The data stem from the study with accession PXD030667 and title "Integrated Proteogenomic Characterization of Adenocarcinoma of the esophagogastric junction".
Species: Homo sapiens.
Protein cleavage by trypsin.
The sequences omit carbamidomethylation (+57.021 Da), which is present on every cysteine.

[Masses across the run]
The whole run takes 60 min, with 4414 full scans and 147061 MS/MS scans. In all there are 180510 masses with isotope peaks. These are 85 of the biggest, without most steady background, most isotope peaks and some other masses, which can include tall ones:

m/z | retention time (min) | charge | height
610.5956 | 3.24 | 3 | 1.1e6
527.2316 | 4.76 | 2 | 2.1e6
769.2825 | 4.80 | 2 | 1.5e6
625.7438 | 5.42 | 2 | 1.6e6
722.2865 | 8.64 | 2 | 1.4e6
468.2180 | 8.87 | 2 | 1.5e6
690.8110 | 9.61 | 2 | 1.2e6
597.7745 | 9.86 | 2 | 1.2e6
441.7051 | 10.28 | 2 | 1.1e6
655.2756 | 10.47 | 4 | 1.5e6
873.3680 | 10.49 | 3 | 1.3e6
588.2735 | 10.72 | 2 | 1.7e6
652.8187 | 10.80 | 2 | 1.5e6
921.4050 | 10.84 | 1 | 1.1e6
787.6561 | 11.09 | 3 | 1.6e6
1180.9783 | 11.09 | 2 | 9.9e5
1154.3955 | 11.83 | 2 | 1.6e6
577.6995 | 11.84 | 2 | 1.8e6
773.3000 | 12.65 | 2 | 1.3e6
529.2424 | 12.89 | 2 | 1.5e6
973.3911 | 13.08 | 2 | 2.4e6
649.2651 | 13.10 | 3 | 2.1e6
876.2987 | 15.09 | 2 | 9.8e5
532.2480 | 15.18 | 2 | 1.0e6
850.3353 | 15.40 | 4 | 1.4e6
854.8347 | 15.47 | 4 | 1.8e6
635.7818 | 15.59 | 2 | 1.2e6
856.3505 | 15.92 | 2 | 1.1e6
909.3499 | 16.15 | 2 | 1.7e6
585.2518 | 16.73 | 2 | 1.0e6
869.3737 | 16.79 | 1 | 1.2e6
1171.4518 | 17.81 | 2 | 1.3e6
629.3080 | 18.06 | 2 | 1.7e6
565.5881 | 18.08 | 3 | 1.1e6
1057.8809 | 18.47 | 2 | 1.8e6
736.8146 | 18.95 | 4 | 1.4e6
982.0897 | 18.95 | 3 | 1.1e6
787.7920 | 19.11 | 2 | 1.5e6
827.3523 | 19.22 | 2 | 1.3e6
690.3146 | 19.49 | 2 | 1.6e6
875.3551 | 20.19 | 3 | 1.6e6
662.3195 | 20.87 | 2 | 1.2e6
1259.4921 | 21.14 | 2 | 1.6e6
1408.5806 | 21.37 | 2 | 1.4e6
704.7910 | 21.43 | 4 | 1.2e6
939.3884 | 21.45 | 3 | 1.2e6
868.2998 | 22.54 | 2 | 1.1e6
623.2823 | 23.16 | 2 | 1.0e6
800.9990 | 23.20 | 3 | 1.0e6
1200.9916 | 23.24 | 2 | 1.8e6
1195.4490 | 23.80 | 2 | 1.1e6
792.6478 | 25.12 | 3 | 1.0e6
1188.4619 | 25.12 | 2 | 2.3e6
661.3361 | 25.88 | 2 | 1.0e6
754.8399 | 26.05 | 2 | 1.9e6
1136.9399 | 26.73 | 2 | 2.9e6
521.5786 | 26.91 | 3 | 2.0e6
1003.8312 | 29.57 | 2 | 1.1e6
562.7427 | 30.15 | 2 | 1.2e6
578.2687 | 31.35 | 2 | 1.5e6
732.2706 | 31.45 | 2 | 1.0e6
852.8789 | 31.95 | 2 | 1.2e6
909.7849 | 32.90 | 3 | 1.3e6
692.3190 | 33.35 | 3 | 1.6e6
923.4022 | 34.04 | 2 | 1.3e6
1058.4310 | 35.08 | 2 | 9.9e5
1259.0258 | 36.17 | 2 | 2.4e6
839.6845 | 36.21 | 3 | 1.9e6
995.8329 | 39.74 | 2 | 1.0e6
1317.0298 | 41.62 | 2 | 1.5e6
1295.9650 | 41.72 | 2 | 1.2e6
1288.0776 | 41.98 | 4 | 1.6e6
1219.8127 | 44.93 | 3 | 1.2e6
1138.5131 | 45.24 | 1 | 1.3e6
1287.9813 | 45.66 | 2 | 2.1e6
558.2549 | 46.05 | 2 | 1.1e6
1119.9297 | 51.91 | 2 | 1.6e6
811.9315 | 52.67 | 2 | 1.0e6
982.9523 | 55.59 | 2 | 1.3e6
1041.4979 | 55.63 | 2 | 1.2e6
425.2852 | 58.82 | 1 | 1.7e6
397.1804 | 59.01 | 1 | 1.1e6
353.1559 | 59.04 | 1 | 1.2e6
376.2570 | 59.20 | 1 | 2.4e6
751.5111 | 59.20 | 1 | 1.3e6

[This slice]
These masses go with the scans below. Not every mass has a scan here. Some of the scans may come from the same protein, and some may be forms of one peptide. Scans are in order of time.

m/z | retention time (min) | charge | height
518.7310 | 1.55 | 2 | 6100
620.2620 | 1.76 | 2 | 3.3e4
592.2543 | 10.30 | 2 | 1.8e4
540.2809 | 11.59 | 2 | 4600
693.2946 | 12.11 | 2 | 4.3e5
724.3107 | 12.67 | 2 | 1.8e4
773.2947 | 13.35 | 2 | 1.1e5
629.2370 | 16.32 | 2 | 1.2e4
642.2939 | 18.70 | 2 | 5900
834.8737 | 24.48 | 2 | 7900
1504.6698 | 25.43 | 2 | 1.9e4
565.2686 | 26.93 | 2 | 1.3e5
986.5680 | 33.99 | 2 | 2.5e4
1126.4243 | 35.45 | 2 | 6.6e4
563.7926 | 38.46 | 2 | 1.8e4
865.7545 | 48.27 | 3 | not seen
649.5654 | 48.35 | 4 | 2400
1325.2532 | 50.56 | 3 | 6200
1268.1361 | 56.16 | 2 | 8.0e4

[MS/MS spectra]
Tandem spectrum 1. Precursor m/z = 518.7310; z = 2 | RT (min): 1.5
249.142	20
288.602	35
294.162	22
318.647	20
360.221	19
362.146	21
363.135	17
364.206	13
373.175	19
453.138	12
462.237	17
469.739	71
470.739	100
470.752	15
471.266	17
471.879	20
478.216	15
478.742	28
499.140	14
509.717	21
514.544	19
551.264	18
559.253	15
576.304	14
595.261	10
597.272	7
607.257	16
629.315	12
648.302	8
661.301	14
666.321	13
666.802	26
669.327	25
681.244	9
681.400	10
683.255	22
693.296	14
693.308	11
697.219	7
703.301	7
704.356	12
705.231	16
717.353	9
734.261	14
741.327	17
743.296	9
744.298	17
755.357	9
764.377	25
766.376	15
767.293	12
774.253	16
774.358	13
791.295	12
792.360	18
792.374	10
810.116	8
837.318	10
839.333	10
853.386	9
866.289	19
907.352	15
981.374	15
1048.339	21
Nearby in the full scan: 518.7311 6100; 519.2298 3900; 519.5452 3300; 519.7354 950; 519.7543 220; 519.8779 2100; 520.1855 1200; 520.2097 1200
Explained peaks:
469.74	precursor-98^2
294.16	b2
509.72	precursor-18^2
318.65	b6-98^2
360.22	y4
774.25	b7-17
576.30	y6
734.26	b6
791.30	b7
693.31	b7-98
792.37	b8-98
743.30	y7
Matches:
#1 RHS(ph)SEGGVK - 85%
#2 RHSS(ph)EGGVK - 15%
From: Protein THEMIS2 (THEMIS2, Q5TEJ8)

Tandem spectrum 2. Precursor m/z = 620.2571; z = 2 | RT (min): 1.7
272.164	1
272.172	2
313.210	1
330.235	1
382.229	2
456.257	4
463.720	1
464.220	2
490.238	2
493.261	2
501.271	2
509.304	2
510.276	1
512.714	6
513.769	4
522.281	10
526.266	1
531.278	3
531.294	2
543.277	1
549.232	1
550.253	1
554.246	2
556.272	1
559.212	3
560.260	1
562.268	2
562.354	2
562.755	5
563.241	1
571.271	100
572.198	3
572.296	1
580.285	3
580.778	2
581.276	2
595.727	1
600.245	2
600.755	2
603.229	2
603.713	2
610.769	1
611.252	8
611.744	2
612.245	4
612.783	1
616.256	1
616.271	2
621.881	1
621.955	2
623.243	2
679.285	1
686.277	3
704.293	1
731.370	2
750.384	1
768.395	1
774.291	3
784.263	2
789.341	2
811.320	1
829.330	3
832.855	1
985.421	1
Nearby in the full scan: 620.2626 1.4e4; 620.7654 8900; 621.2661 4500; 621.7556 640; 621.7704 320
Explained peaks:
571.27	precursor-98^2
611.25	precursor-18^2
456.26	y4
829.33	y7-98
611.74	precursor-17^2
784.26	b5
600.25	b4-17
382.23	b3-98
272.17	y2
313.21	b2
Matches:
#1 RRS(ph)HS(ph)PSPR - 95%
From: Zinc finger protein 638 (ZNF638, Q14966)

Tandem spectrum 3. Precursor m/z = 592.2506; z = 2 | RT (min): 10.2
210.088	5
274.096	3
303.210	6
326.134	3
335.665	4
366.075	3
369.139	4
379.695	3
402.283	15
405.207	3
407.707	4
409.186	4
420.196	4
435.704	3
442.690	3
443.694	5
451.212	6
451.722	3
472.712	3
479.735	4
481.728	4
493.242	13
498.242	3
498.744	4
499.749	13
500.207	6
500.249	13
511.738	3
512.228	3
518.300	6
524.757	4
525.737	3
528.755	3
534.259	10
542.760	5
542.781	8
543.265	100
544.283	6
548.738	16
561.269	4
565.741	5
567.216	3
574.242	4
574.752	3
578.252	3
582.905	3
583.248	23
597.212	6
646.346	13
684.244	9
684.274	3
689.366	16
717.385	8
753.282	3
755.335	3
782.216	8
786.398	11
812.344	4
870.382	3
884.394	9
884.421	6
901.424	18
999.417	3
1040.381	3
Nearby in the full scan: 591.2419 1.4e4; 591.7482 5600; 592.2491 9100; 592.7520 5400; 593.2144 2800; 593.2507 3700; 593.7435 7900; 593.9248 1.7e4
Explained peaks:
543.27	precursor-98^2
583.25	precursor-18^2
901.42	y8-98
548.74	y9^2
402.28	y3
646.35	y5
500.25	y9-98^2 iso1
499.75	y9-98^2
786.40	y7-98
684.24	b7-98
884.39	y7
782.22	b7
717.39	y6
451.21	y8-98^2
500.21	y8^2
303.21	y2
369.14	b4-98
999.42	y8
442.69	y7^2
Matches:
#1 SPDS(ph)AEDVRK - 99%
From: Alpha-2-HS-glycoprotein (AHSG, P02765)

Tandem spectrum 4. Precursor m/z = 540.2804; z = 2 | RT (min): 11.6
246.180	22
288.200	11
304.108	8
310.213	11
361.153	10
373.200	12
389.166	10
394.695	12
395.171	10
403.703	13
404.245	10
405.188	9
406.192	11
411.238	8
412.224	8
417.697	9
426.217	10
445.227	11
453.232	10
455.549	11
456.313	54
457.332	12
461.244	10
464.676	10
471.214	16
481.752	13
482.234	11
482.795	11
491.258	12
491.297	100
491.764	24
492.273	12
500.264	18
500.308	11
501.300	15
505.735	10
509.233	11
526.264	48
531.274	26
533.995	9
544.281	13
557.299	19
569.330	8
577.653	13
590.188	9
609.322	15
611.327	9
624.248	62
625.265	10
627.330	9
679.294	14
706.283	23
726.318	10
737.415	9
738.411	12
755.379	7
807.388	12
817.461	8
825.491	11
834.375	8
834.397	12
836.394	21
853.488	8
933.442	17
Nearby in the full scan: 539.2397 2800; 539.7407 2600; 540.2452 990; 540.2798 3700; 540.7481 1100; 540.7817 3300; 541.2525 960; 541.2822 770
Explained peaks:
491.30	precursor-98^2
624.25	b5
456.31	y4
526.26	b5-98
531.27	precursor-18^2
246.18	y2
933.44	b8
834.40	b7
509.23	b4
310.21	int. PLV
825.49	y8-98
361.15	b6^2
453.23	y8-18^2
417.70	b7^2
Matches:
#1 RGS(ph)KDPLVK - 98%
From: SH2 domain-containing adapter protein E (SHE, Q5VZ18)

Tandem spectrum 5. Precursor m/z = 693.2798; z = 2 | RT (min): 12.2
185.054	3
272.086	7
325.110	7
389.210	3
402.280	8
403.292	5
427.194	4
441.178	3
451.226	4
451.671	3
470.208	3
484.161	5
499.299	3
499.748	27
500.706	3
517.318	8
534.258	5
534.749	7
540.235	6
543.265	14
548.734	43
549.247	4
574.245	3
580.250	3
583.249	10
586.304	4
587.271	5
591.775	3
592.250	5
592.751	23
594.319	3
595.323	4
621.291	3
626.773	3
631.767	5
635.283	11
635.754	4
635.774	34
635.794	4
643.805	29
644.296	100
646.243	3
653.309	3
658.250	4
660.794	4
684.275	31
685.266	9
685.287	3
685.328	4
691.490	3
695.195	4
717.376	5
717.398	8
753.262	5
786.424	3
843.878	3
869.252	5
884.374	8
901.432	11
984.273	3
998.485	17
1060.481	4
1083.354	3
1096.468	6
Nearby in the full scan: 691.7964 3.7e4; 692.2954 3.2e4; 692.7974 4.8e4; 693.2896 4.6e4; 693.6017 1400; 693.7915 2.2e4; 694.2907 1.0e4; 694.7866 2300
Relative to scan 3, this peptide measures about 202.06 Da heavier. Shared peaks include scan 3's y3, y6, y7 and y9^2. Shifted by that mass: that scan's b7 to 984.27 (b9 here).
Explained peaks:
644.30	precursor-98^2
548.73	y9^2
635.77	y11^2
684.28	precursor-18^2
499.75	y9-98^2
998.49	y9-98
543.27	y10-98^2
901.43	y8-98
583.25	y10-18^2
717.40	y6
884.37	y7
517.32	y4
402.28	y3
272.09	b3-18
1096.47	y9
540.24	y9-17^2
592.25	y10^2
869.25	b8
484.16	b5-18
451.23	y8-98^2
1083.35	b10
786.42	y7-98
499.30	y4-18
185.05	b2-18
984.27	b9
626.77	y11-18^2
Matches:
#1 DSSPDS(ph)AEDVRK - 99%
From: Alpha-2-HS-glycoprotein (AHSG, P02765)

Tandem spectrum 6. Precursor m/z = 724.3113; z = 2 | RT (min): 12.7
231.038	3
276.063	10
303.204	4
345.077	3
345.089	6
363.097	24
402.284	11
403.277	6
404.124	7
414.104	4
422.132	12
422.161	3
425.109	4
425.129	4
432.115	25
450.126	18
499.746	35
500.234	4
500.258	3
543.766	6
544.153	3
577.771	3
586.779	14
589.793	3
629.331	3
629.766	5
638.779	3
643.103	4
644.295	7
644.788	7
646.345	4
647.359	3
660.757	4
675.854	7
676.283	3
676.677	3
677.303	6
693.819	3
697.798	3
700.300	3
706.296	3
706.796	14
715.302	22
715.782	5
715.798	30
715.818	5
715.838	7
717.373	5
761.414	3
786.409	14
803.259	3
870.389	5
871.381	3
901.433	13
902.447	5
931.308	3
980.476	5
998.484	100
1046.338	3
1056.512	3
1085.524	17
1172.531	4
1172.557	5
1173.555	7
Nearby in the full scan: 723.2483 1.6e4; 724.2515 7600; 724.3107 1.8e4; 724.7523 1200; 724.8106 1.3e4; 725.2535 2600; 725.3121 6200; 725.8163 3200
Against scan 5, the neutral mass is about 62.06 Da heavier. The peaks in common include that scan's y3. Shifted by that mass: scan 5's b8 to 931.31 (b9 here), b9 to 1046.34 (b10 here).
Explained peaks:
998.48	y9
499.75	y9^2
715.80	precursor-17^2
432.12	b4-18
363.10	b3
715.30	precursor-18^2
450.13	b4
1085.52	y10
786.41	y7
586.78	y11^2
901.43	y8
422.13	a4
402.28	y3
276.06	b2
644.30	y12^2
345.09	b3-18
980.48	y9-18
1172.56	y11
646.35	y5
931.31	b9
1046.34	b10
577.77	y11-18^2
629.33	y5-17
Matches:
#1 CDSSPDS(-h2o)AEDVRK - 85%
#2 anything else - 15%
From: Alpha-2-HS-glycoprotein (AHSG, P02765)

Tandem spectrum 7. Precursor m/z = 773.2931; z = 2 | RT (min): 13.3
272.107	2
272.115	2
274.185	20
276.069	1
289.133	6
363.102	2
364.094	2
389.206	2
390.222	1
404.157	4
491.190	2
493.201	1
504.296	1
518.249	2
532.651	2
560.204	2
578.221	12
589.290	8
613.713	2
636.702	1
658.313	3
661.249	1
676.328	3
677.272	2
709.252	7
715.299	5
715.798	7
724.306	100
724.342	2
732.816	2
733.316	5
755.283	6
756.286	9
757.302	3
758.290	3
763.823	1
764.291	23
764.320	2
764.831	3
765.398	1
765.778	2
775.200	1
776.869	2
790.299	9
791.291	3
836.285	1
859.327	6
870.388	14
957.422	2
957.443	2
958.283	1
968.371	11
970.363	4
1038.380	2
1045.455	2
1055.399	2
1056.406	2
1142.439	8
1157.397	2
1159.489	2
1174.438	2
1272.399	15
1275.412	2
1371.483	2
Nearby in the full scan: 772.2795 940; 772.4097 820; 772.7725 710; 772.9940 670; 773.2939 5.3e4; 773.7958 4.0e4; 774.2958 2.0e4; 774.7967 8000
Explained peaks:
724.31	precursor-98^2
764.29	precursor-18^2
274.19	y2
1272.40	b11
870.39	y8-98
578.22	b5
968.37	y8
790.30	b7
756.29	y6
589.29	y5
1142.44	y10
709.25	y12^2
289.13	b2
859.33	b8-98
404.16	b3
658.31	y6-98
560.20	b5-18
1159.49	y11-98
1174.44	b11-98
491.19	b4
1056.41	y9 iso1
1038.38	y9-17
1055.40	y9
272.11	b2-17
1157.40	b10
1371.48	b12
518.25	y4
957.42	y9-98
636.70	b11^2
Matches:
#1 KCDSSPDS(ph)AEDVR - 99%
From: Alpha-2-HS-glycoprotein (AHSG, P02765)

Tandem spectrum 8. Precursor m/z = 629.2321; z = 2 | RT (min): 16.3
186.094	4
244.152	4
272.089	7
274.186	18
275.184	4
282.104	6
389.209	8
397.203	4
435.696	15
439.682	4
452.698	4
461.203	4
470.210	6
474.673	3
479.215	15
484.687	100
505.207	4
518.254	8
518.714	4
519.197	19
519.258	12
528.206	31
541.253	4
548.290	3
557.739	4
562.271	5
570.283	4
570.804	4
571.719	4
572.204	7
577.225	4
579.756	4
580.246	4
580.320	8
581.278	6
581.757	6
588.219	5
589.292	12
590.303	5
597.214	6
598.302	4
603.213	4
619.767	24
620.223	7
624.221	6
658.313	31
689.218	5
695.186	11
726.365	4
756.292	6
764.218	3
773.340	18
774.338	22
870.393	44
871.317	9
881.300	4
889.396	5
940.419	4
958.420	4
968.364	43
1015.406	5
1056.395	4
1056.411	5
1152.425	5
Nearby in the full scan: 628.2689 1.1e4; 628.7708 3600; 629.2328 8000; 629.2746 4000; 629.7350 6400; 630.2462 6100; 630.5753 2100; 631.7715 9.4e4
Relative to scan 5, the neutral mass is about 128.10 Da lighter. Moved by the same mass, divided by the ion's charge: that scan's y3 to 274.19 (y2 here), y6 to 589.29 (y5 here), y7 to 756.29 (y6 here), y9 to 968.36 (y8 here), y9^2 to 484.69 (y8^2 here).
Explained peaks:
484.69	y8^2
870.39	y8-98
968.36	y8
528.21	y9^2
658.31	y6-98
519.20	y9-18^2
773.34	y7-98
274.19	y2
435.70	y8-98^2
479.22	y9-98^2
589.29	y5
695.19	int. PDS(ph)AED
871.32	y7
389.21	y3
518.25	y4
272.09	b3-18
620.22	precursor-18^2
756.29	y6
580.25	precursor-98^2
571.72	y10^2
Matches:
#1 DSSPDS(ph)AEDVR - 99%
From: Alpha-2-HS-glycoprotein (AHSG, P02765)

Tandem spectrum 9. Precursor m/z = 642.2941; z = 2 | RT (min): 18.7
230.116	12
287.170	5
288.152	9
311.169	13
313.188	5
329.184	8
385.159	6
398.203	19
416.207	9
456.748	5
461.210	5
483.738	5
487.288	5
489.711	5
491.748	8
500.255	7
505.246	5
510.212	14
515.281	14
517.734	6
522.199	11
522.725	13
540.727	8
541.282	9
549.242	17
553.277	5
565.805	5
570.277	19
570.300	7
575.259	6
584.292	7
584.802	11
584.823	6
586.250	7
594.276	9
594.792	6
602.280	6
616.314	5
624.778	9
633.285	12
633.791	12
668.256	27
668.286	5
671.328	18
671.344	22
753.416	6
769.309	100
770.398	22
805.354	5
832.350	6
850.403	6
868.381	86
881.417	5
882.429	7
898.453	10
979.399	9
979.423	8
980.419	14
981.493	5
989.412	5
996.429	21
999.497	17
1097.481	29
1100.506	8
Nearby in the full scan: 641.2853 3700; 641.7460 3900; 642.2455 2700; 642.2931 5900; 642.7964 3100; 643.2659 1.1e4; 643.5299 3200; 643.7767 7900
Explained peaks:
769.31	y6
868.38	y7
1097.48	y9
668.26	y5
770.40	y7-98
671.34	y6-98
996.43	y8
570.28	y5-98
398.20	b4-18
999.50	y9-98
549.24	y9^2
515.28	b5
633.79	precursor-17^2
633.29	precursor-18^2
522.20	y4-17
898.45	y8-98
288.15	b3
416.21	b4
540.73	y9-17^2
979.42	y8-17
500.26	y9-98^2
385.16	y6^2
489.71	y8-18^2
487.29	a5
313.19	y3-98
616.31	b6
Matches:
#1 SVTQVTEQS(ph)PK - 99%
From: Zinc finger protein 638 (ZNF638, Q14966)

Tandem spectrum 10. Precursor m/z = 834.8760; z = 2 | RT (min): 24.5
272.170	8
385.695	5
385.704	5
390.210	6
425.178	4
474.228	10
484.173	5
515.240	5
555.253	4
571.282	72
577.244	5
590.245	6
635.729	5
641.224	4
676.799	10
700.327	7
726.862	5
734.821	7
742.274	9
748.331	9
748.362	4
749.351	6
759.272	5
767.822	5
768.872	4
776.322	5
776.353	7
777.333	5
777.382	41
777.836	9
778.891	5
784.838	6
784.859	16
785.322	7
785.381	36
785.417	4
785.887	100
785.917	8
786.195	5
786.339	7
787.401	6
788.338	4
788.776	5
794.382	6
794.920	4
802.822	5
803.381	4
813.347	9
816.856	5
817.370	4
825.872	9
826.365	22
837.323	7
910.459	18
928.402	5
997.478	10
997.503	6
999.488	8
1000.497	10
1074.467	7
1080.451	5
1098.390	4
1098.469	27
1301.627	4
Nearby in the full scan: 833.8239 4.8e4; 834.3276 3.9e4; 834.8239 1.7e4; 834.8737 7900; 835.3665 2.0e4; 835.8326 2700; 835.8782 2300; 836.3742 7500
Explained peaks:
785.89	precursor-98^2
571.28	y5
1098.47	b10
826.37	precursor-17^2
910.46	y8
1000.50	b10-98
474.23	y4
676.80	y12^2
825.87	precursor-18^2
742.27	b7-17
700.33	y6
997.50	y9
1080.45	b10-18
Matches:
#1 KTSSS(ph)TSPLEPPSDR - 20%
#2 KTSSSTS(ph)PLEPPSDR - 20%
#3 KTSS(ph)STSPLEPPSDR - 15%
#4 KTSSST(ph)SPLEPPSDR - 15%
#5 anything else - 30%
From: InaD-like protein (PATJ, Q8NI35), if the peptide is right

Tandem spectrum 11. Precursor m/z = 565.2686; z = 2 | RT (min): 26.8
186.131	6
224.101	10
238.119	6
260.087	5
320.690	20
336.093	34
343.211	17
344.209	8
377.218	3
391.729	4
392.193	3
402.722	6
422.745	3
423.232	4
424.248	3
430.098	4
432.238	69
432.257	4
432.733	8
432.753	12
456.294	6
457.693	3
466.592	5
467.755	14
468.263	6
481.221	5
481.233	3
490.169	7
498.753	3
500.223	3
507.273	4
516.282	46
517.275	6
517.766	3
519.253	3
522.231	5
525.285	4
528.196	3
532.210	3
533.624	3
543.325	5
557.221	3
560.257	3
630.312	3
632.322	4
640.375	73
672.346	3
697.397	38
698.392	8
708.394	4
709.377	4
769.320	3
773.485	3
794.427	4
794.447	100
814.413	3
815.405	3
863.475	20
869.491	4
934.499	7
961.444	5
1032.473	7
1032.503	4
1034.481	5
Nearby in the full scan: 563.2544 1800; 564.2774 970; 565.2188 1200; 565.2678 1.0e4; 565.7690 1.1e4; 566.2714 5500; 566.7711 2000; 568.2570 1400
Explained peaks:
794.45	y8
640.38	y6
432.24	y9-98^2
516.28	precursor-98^2
697.40	y7
336.09	b3
863.48	y9-98
320.69	y6^2
343.21	y3
467.76	y10-98^2
1032.47	y10
490.17	b5
934.50	y10-98
456.29	y4
238.12	b3-98
543.33	y5
961.44	y9
392.19	b5-98
481.23	y9^2
769.32	b8-18
Matches:
#1 PAS(ph)PGPSLPAR - 90%
From: MICAL-like protein 2 (MICALL2, Q8IY33)

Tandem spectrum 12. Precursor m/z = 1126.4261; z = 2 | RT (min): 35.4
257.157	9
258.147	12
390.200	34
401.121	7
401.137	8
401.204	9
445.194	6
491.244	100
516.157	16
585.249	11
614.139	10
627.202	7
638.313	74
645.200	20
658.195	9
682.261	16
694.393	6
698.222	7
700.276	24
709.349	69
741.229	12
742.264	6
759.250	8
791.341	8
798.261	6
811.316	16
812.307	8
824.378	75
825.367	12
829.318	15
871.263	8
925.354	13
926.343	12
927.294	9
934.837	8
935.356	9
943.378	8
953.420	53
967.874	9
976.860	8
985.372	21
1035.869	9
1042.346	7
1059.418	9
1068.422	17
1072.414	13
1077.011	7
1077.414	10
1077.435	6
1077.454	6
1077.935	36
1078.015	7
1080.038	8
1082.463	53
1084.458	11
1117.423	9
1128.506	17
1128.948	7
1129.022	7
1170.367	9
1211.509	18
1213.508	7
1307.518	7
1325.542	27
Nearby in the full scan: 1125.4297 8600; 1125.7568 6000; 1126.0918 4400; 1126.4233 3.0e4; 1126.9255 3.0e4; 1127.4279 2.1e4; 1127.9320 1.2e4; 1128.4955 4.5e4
Explained peaks:
491.24	y4
824.38	y7
638.31	y5
709.35	y6
1082.46	y9
953.42	y8
390.20	y3
1325.54	y11
700.28	b7-98
985.37	y17-98^2
1211.51	y10
829.32	b8-98
1072.41	b10-98
258.15	y2-17
926.34	y15^2
585.25	b6-98
1117.42	precursor-18^2
1170.37	b10
927.29	b8
401.20	b4
934.84	y16-98^2
943.38	b9-98
1307.52	y11-18
798.26	b7
1077.44	precursor-98^2
445.19	int. LTDD
Matches:
#1 ALTDDS(ph)DENEEEDAFTDQK - 95%
From: InaD-like protein (PATJ, Q8NI35)

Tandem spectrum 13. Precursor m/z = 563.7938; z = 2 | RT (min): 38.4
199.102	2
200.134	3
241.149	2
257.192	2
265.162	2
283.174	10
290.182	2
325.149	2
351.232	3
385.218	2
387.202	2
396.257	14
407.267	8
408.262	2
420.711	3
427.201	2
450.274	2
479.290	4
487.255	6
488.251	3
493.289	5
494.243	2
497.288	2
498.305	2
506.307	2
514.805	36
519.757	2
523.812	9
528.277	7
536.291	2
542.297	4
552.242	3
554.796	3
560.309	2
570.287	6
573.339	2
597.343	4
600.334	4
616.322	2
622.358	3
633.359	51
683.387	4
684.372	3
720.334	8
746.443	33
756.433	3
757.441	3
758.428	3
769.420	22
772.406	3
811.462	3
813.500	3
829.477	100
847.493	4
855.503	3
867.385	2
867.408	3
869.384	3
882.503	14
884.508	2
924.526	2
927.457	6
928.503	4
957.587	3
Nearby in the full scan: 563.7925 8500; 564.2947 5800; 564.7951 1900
Explained peaks:
829.48	y7-98
633.36	y5
514.81	precursor-98^2
746.44	y6
769.42	b7-98
396.26	b4-98
882.50	b8-98
283.17	b3-98
407.27	y3
720.33	b6
528.28	y8^2
487.26	int. LPEF
927.46	y7
479.29	y8-98^2
957.59	y8-98
622.36	b6-98
554.80	precursor-18^2
867.41	b7
616.32	y5-17
494.24	b4
385.22	b7-98^2
Matches:
#1 AKT(ph)LPEFIK - 99%
From: Protein THEMIS2 (THEMIS2, Q5TEJ8)

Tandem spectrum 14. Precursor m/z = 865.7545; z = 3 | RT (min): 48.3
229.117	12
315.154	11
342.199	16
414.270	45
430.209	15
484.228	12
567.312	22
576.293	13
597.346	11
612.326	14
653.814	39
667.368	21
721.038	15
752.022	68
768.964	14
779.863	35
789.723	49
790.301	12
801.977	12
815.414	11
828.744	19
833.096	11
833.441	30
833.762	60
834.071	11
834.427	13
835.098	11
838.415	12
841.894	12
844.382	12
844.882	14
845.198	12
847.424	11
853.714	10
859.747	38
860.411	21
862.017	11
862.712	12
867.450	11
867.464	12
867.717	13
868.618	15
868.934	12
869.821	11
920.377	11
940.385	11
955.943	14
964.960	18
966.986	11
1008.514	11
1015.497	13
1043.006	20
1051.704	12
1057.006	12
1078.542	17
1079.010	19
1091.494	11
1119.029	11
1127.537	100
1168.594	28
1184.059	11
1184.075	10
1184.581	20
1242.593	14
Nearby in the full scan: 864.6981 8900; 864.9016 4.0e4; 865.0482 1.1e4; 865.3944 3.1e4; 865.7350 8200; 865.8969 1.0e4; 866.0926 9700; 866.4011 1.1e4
Explained peaks:
1127.54	y19^2
752.02	y19^3
789.72	y20^3
414.27	y4
653.81	y11^2
859.75	precursor-18^3
779.86	y13^2
567.31	int. PEVQI
667.37	b6
1184.58	y20^2 iso1
1079.01	y18^2
964.96	y16^2
1078.54	y19-98^2
342.20	b3
844.88	y14^2 iso1
612.33	y6-98
955.94	y16-18^2
844.38	y14^2
484.23	y8^2
229.12	b2
838.42	y7
833.10	precursor-98^3
1119.03	y19-17^2
1091.49	b18^2
1184.08	y20^2
Matches:
#1 IDLPEVQIEHDPELEKES(ph)PGLK - 99%
From: Zinc finger protein 638 (ZNF638, Q14966)

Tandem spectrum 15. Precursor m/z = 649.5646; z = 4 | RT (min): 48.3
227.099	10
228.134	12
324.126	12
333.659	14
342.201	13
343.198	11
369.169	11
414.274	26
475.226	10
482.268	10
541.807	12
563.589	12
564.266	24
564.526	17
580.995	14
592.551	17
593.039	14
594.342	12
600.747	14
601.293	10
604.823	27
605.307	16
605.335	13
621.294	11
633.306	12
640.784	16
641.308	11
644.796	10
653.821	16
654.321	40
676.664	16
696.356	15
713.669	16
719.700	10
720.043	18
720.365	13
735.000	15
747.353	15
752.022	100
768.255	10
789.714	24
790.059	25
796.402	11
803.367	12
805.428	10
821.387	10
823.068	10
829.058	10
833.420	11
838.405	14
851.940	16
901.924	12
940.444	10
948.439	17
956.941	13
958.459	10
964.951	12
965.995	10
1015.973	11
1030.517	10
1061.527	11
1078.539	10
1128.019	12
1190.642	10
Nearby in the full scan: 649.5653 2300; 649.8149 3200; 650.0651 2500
Same neutral mass as scan 14, in a different charge state and at about the same time. Recurring here: that scan's b3, y4, y7, y11^2, y16^2, y19^3 and y20^3.
Explained peaks:
752.02	y19^3
604.82	y11-98^2
414.27	y4
564.27	y19^4
789.71	y20^3
676.66	y17^3
653.82	y11^2
851.94	y15-98^2
696.36	int. PEVQIE
838.41	y7
342.20	b3
964.95	y16^2
621.29	y21^4
821.39	y7-17
1078.54	y19-98^2
475.23	y8-18^2
Matches:
#1 IDLPEVQIEHDPELEKES(ph)PGLK - 90%
From: Zinc finger protein 638 (ZNF638, Q14966)

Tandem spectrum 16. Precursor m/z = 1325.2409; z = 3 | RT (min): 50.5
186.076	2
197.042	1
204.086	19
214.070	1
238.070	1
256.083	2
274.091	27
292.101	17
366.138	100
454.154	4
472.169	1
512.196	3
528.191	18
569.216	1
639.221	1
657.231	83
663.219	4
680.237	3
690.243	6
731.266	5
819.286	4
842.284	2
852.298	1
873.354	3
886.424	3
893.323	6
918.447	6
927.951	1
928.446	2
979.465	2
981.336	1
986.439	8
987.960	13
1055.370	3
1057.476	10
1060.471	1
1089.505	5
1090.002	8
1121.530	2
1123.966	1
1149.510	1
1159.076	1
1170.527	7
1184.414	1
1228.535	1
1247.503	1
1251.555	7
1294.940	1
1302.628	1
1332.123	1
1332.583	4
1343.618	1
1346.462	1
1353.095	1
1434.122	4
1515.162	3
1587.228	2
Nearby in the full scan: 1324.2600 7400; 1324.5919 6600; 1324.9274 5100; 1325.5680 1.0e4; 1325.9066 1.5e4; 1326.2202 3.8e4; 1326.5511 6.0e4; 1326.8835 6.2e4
Explained peaks:
366.14	ox HexHexNAc
204.09	ox HexNAc
528.19	ox Hex2HexNAc
987.96	Y1^2
1057.48	b9
1090.00	Y2^2 iso1
986.44	b8
1170.53	Y3^2
1251.56	Y4^2
1089.51	Y2^2
663.22	b5
1332.58	Y5^2
512.20	ox HexHexNAcFuc
873.35	b7
886.42	Y0^2
186.08	ox HexNAc-H2O
Matches:
#1 VCQDCPLLAPLNDTR, glycosylated (about 2200 Da of glycan, composition uncertain), taking the precursor as the M+2 isotope peak - 90%
From: Alpha-2-HS-glycoprotein (AHSG, P02765)

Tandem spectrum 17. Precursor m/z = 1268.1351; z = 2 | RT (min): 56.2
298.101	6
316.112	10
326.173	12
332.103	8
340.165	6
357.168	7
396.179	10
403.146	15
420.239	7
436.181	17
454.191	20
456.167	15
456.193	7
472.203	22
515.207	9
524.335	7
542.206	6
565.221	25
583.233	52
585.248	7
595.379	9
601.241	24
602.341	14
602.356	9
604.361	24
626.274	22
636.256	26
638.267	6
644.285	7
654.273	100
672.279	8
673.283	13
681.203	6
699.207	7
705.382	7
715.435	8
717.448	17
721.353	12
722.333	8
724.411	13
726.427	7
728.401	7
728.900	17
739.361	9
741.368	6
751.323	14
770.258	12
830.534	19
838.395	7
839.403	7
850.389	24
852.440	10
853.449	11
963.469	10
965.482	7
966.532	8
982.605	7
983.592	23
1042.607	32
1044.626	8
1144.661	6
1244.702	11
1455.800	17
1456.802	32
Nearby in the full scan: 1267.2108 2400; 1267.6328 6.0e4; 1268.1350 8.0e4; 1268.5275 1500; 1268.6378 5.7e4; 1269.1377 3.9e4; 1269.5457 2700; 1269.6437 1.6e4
Explained peaks:
1456.80	y14 iso1
1042.61	y10
601.24	b6-98
604.36	y6
626.27	int. PNTTPD
472.20	b5-98
830.53	y8
728.90	y14^2 iso1
1455.80	y14
717.45	y7
403.15	int. SDEA
673.28	b7-98 iso1
770.26	b7
1244.70	y12
316.11	int. DEA
672.28	b7-98
420.24	y4
728.40	y14^2
699.21	b6
357.17	b4-98
681.20	b6-18
298.10	int. DEA-18
Matches:
#1 S(ph)SLSDEAPVLPNTTPDLLLATTAK picked at isotope +1 - 90%

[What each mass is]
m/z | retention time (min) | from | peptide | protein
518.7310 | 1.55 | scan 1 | RHS(ph)SEGGVK (site uncertain) | THEMIS2
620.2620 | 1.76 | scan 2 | RRS(ph)HS(ph)PSPR | ZNF638
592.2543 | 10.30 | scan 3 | SPDS(ph)AEDVRK | AHSG
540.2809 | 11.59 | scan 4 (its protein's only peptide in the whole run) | RGS(ph)KDPLVK | SHE (rests on one peptide)
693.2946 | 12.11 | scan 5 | DSSPDS(ph)AEDVRK | AHSG
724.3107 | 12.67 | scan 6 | CDSSPDS(-h2o)AEDVRK | AHSG
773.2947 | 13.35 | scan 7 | KCDSSPDS(ph)AEDVR | AHSG
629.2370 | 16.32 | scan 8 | DSSPDS(ph)AEDVR | AHSG
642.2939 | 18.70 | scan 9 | SVTQVTEQS(ph)PK | ZNF638
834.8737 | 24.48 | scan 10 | KTSSS(ph)TSPLEPPSDR (only a guess) | PATJ, if the peptide is right
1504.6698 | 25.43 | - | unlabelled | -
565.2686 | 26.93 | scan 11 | PAS(ph)PGPSLPAR | MICALL2
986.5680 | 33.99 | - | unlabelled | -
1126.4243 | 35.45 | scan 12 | ALTDDS(ph)DENEEEDAFTDQK | PATJ
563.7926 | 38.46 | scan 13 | AKT(ph)LPEFIK | THEMIS2
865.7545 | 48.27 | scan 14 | IDLPEVQIEHDPELEKES(ph)PGLK | ZNF638
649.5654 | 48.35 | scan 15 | IDLPEVQIEHDPELEKES(ph)PGLK | ZNF638
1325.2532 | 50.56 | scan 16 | VCQDCPLLAPLNDTR, glycosylated (about 2200 Da of glycan, composition uncertain), taking the precursor as the M+2 isotope peak | AHSG
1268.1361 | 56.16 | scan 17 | S(ph)SLSDEAPVLPNTTPDLLLATTAK picked at isotope +1 | -

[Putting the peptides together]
- Scans 1 and 13: 2 peptides of Protein THEMIS2 (THEMIS2, Q5TEJ8). These scans cover residues 565-573 and 591-599 of its 643 residues.
- Scans 2, 9, 14 and 15: 3 peptides of Zinc finger protein 638 (ZNF638, Q14966). These scans cover residues 120-130, 486-494 and 1083-1104 of its 1978 residues.
- Scans 3, 5, 6, 7, 8 and 16: 6 peptides of Alpha-2-HS-glycoprotein (AHSG, P02765). These scans cover residues 131-159 of its 367 residues.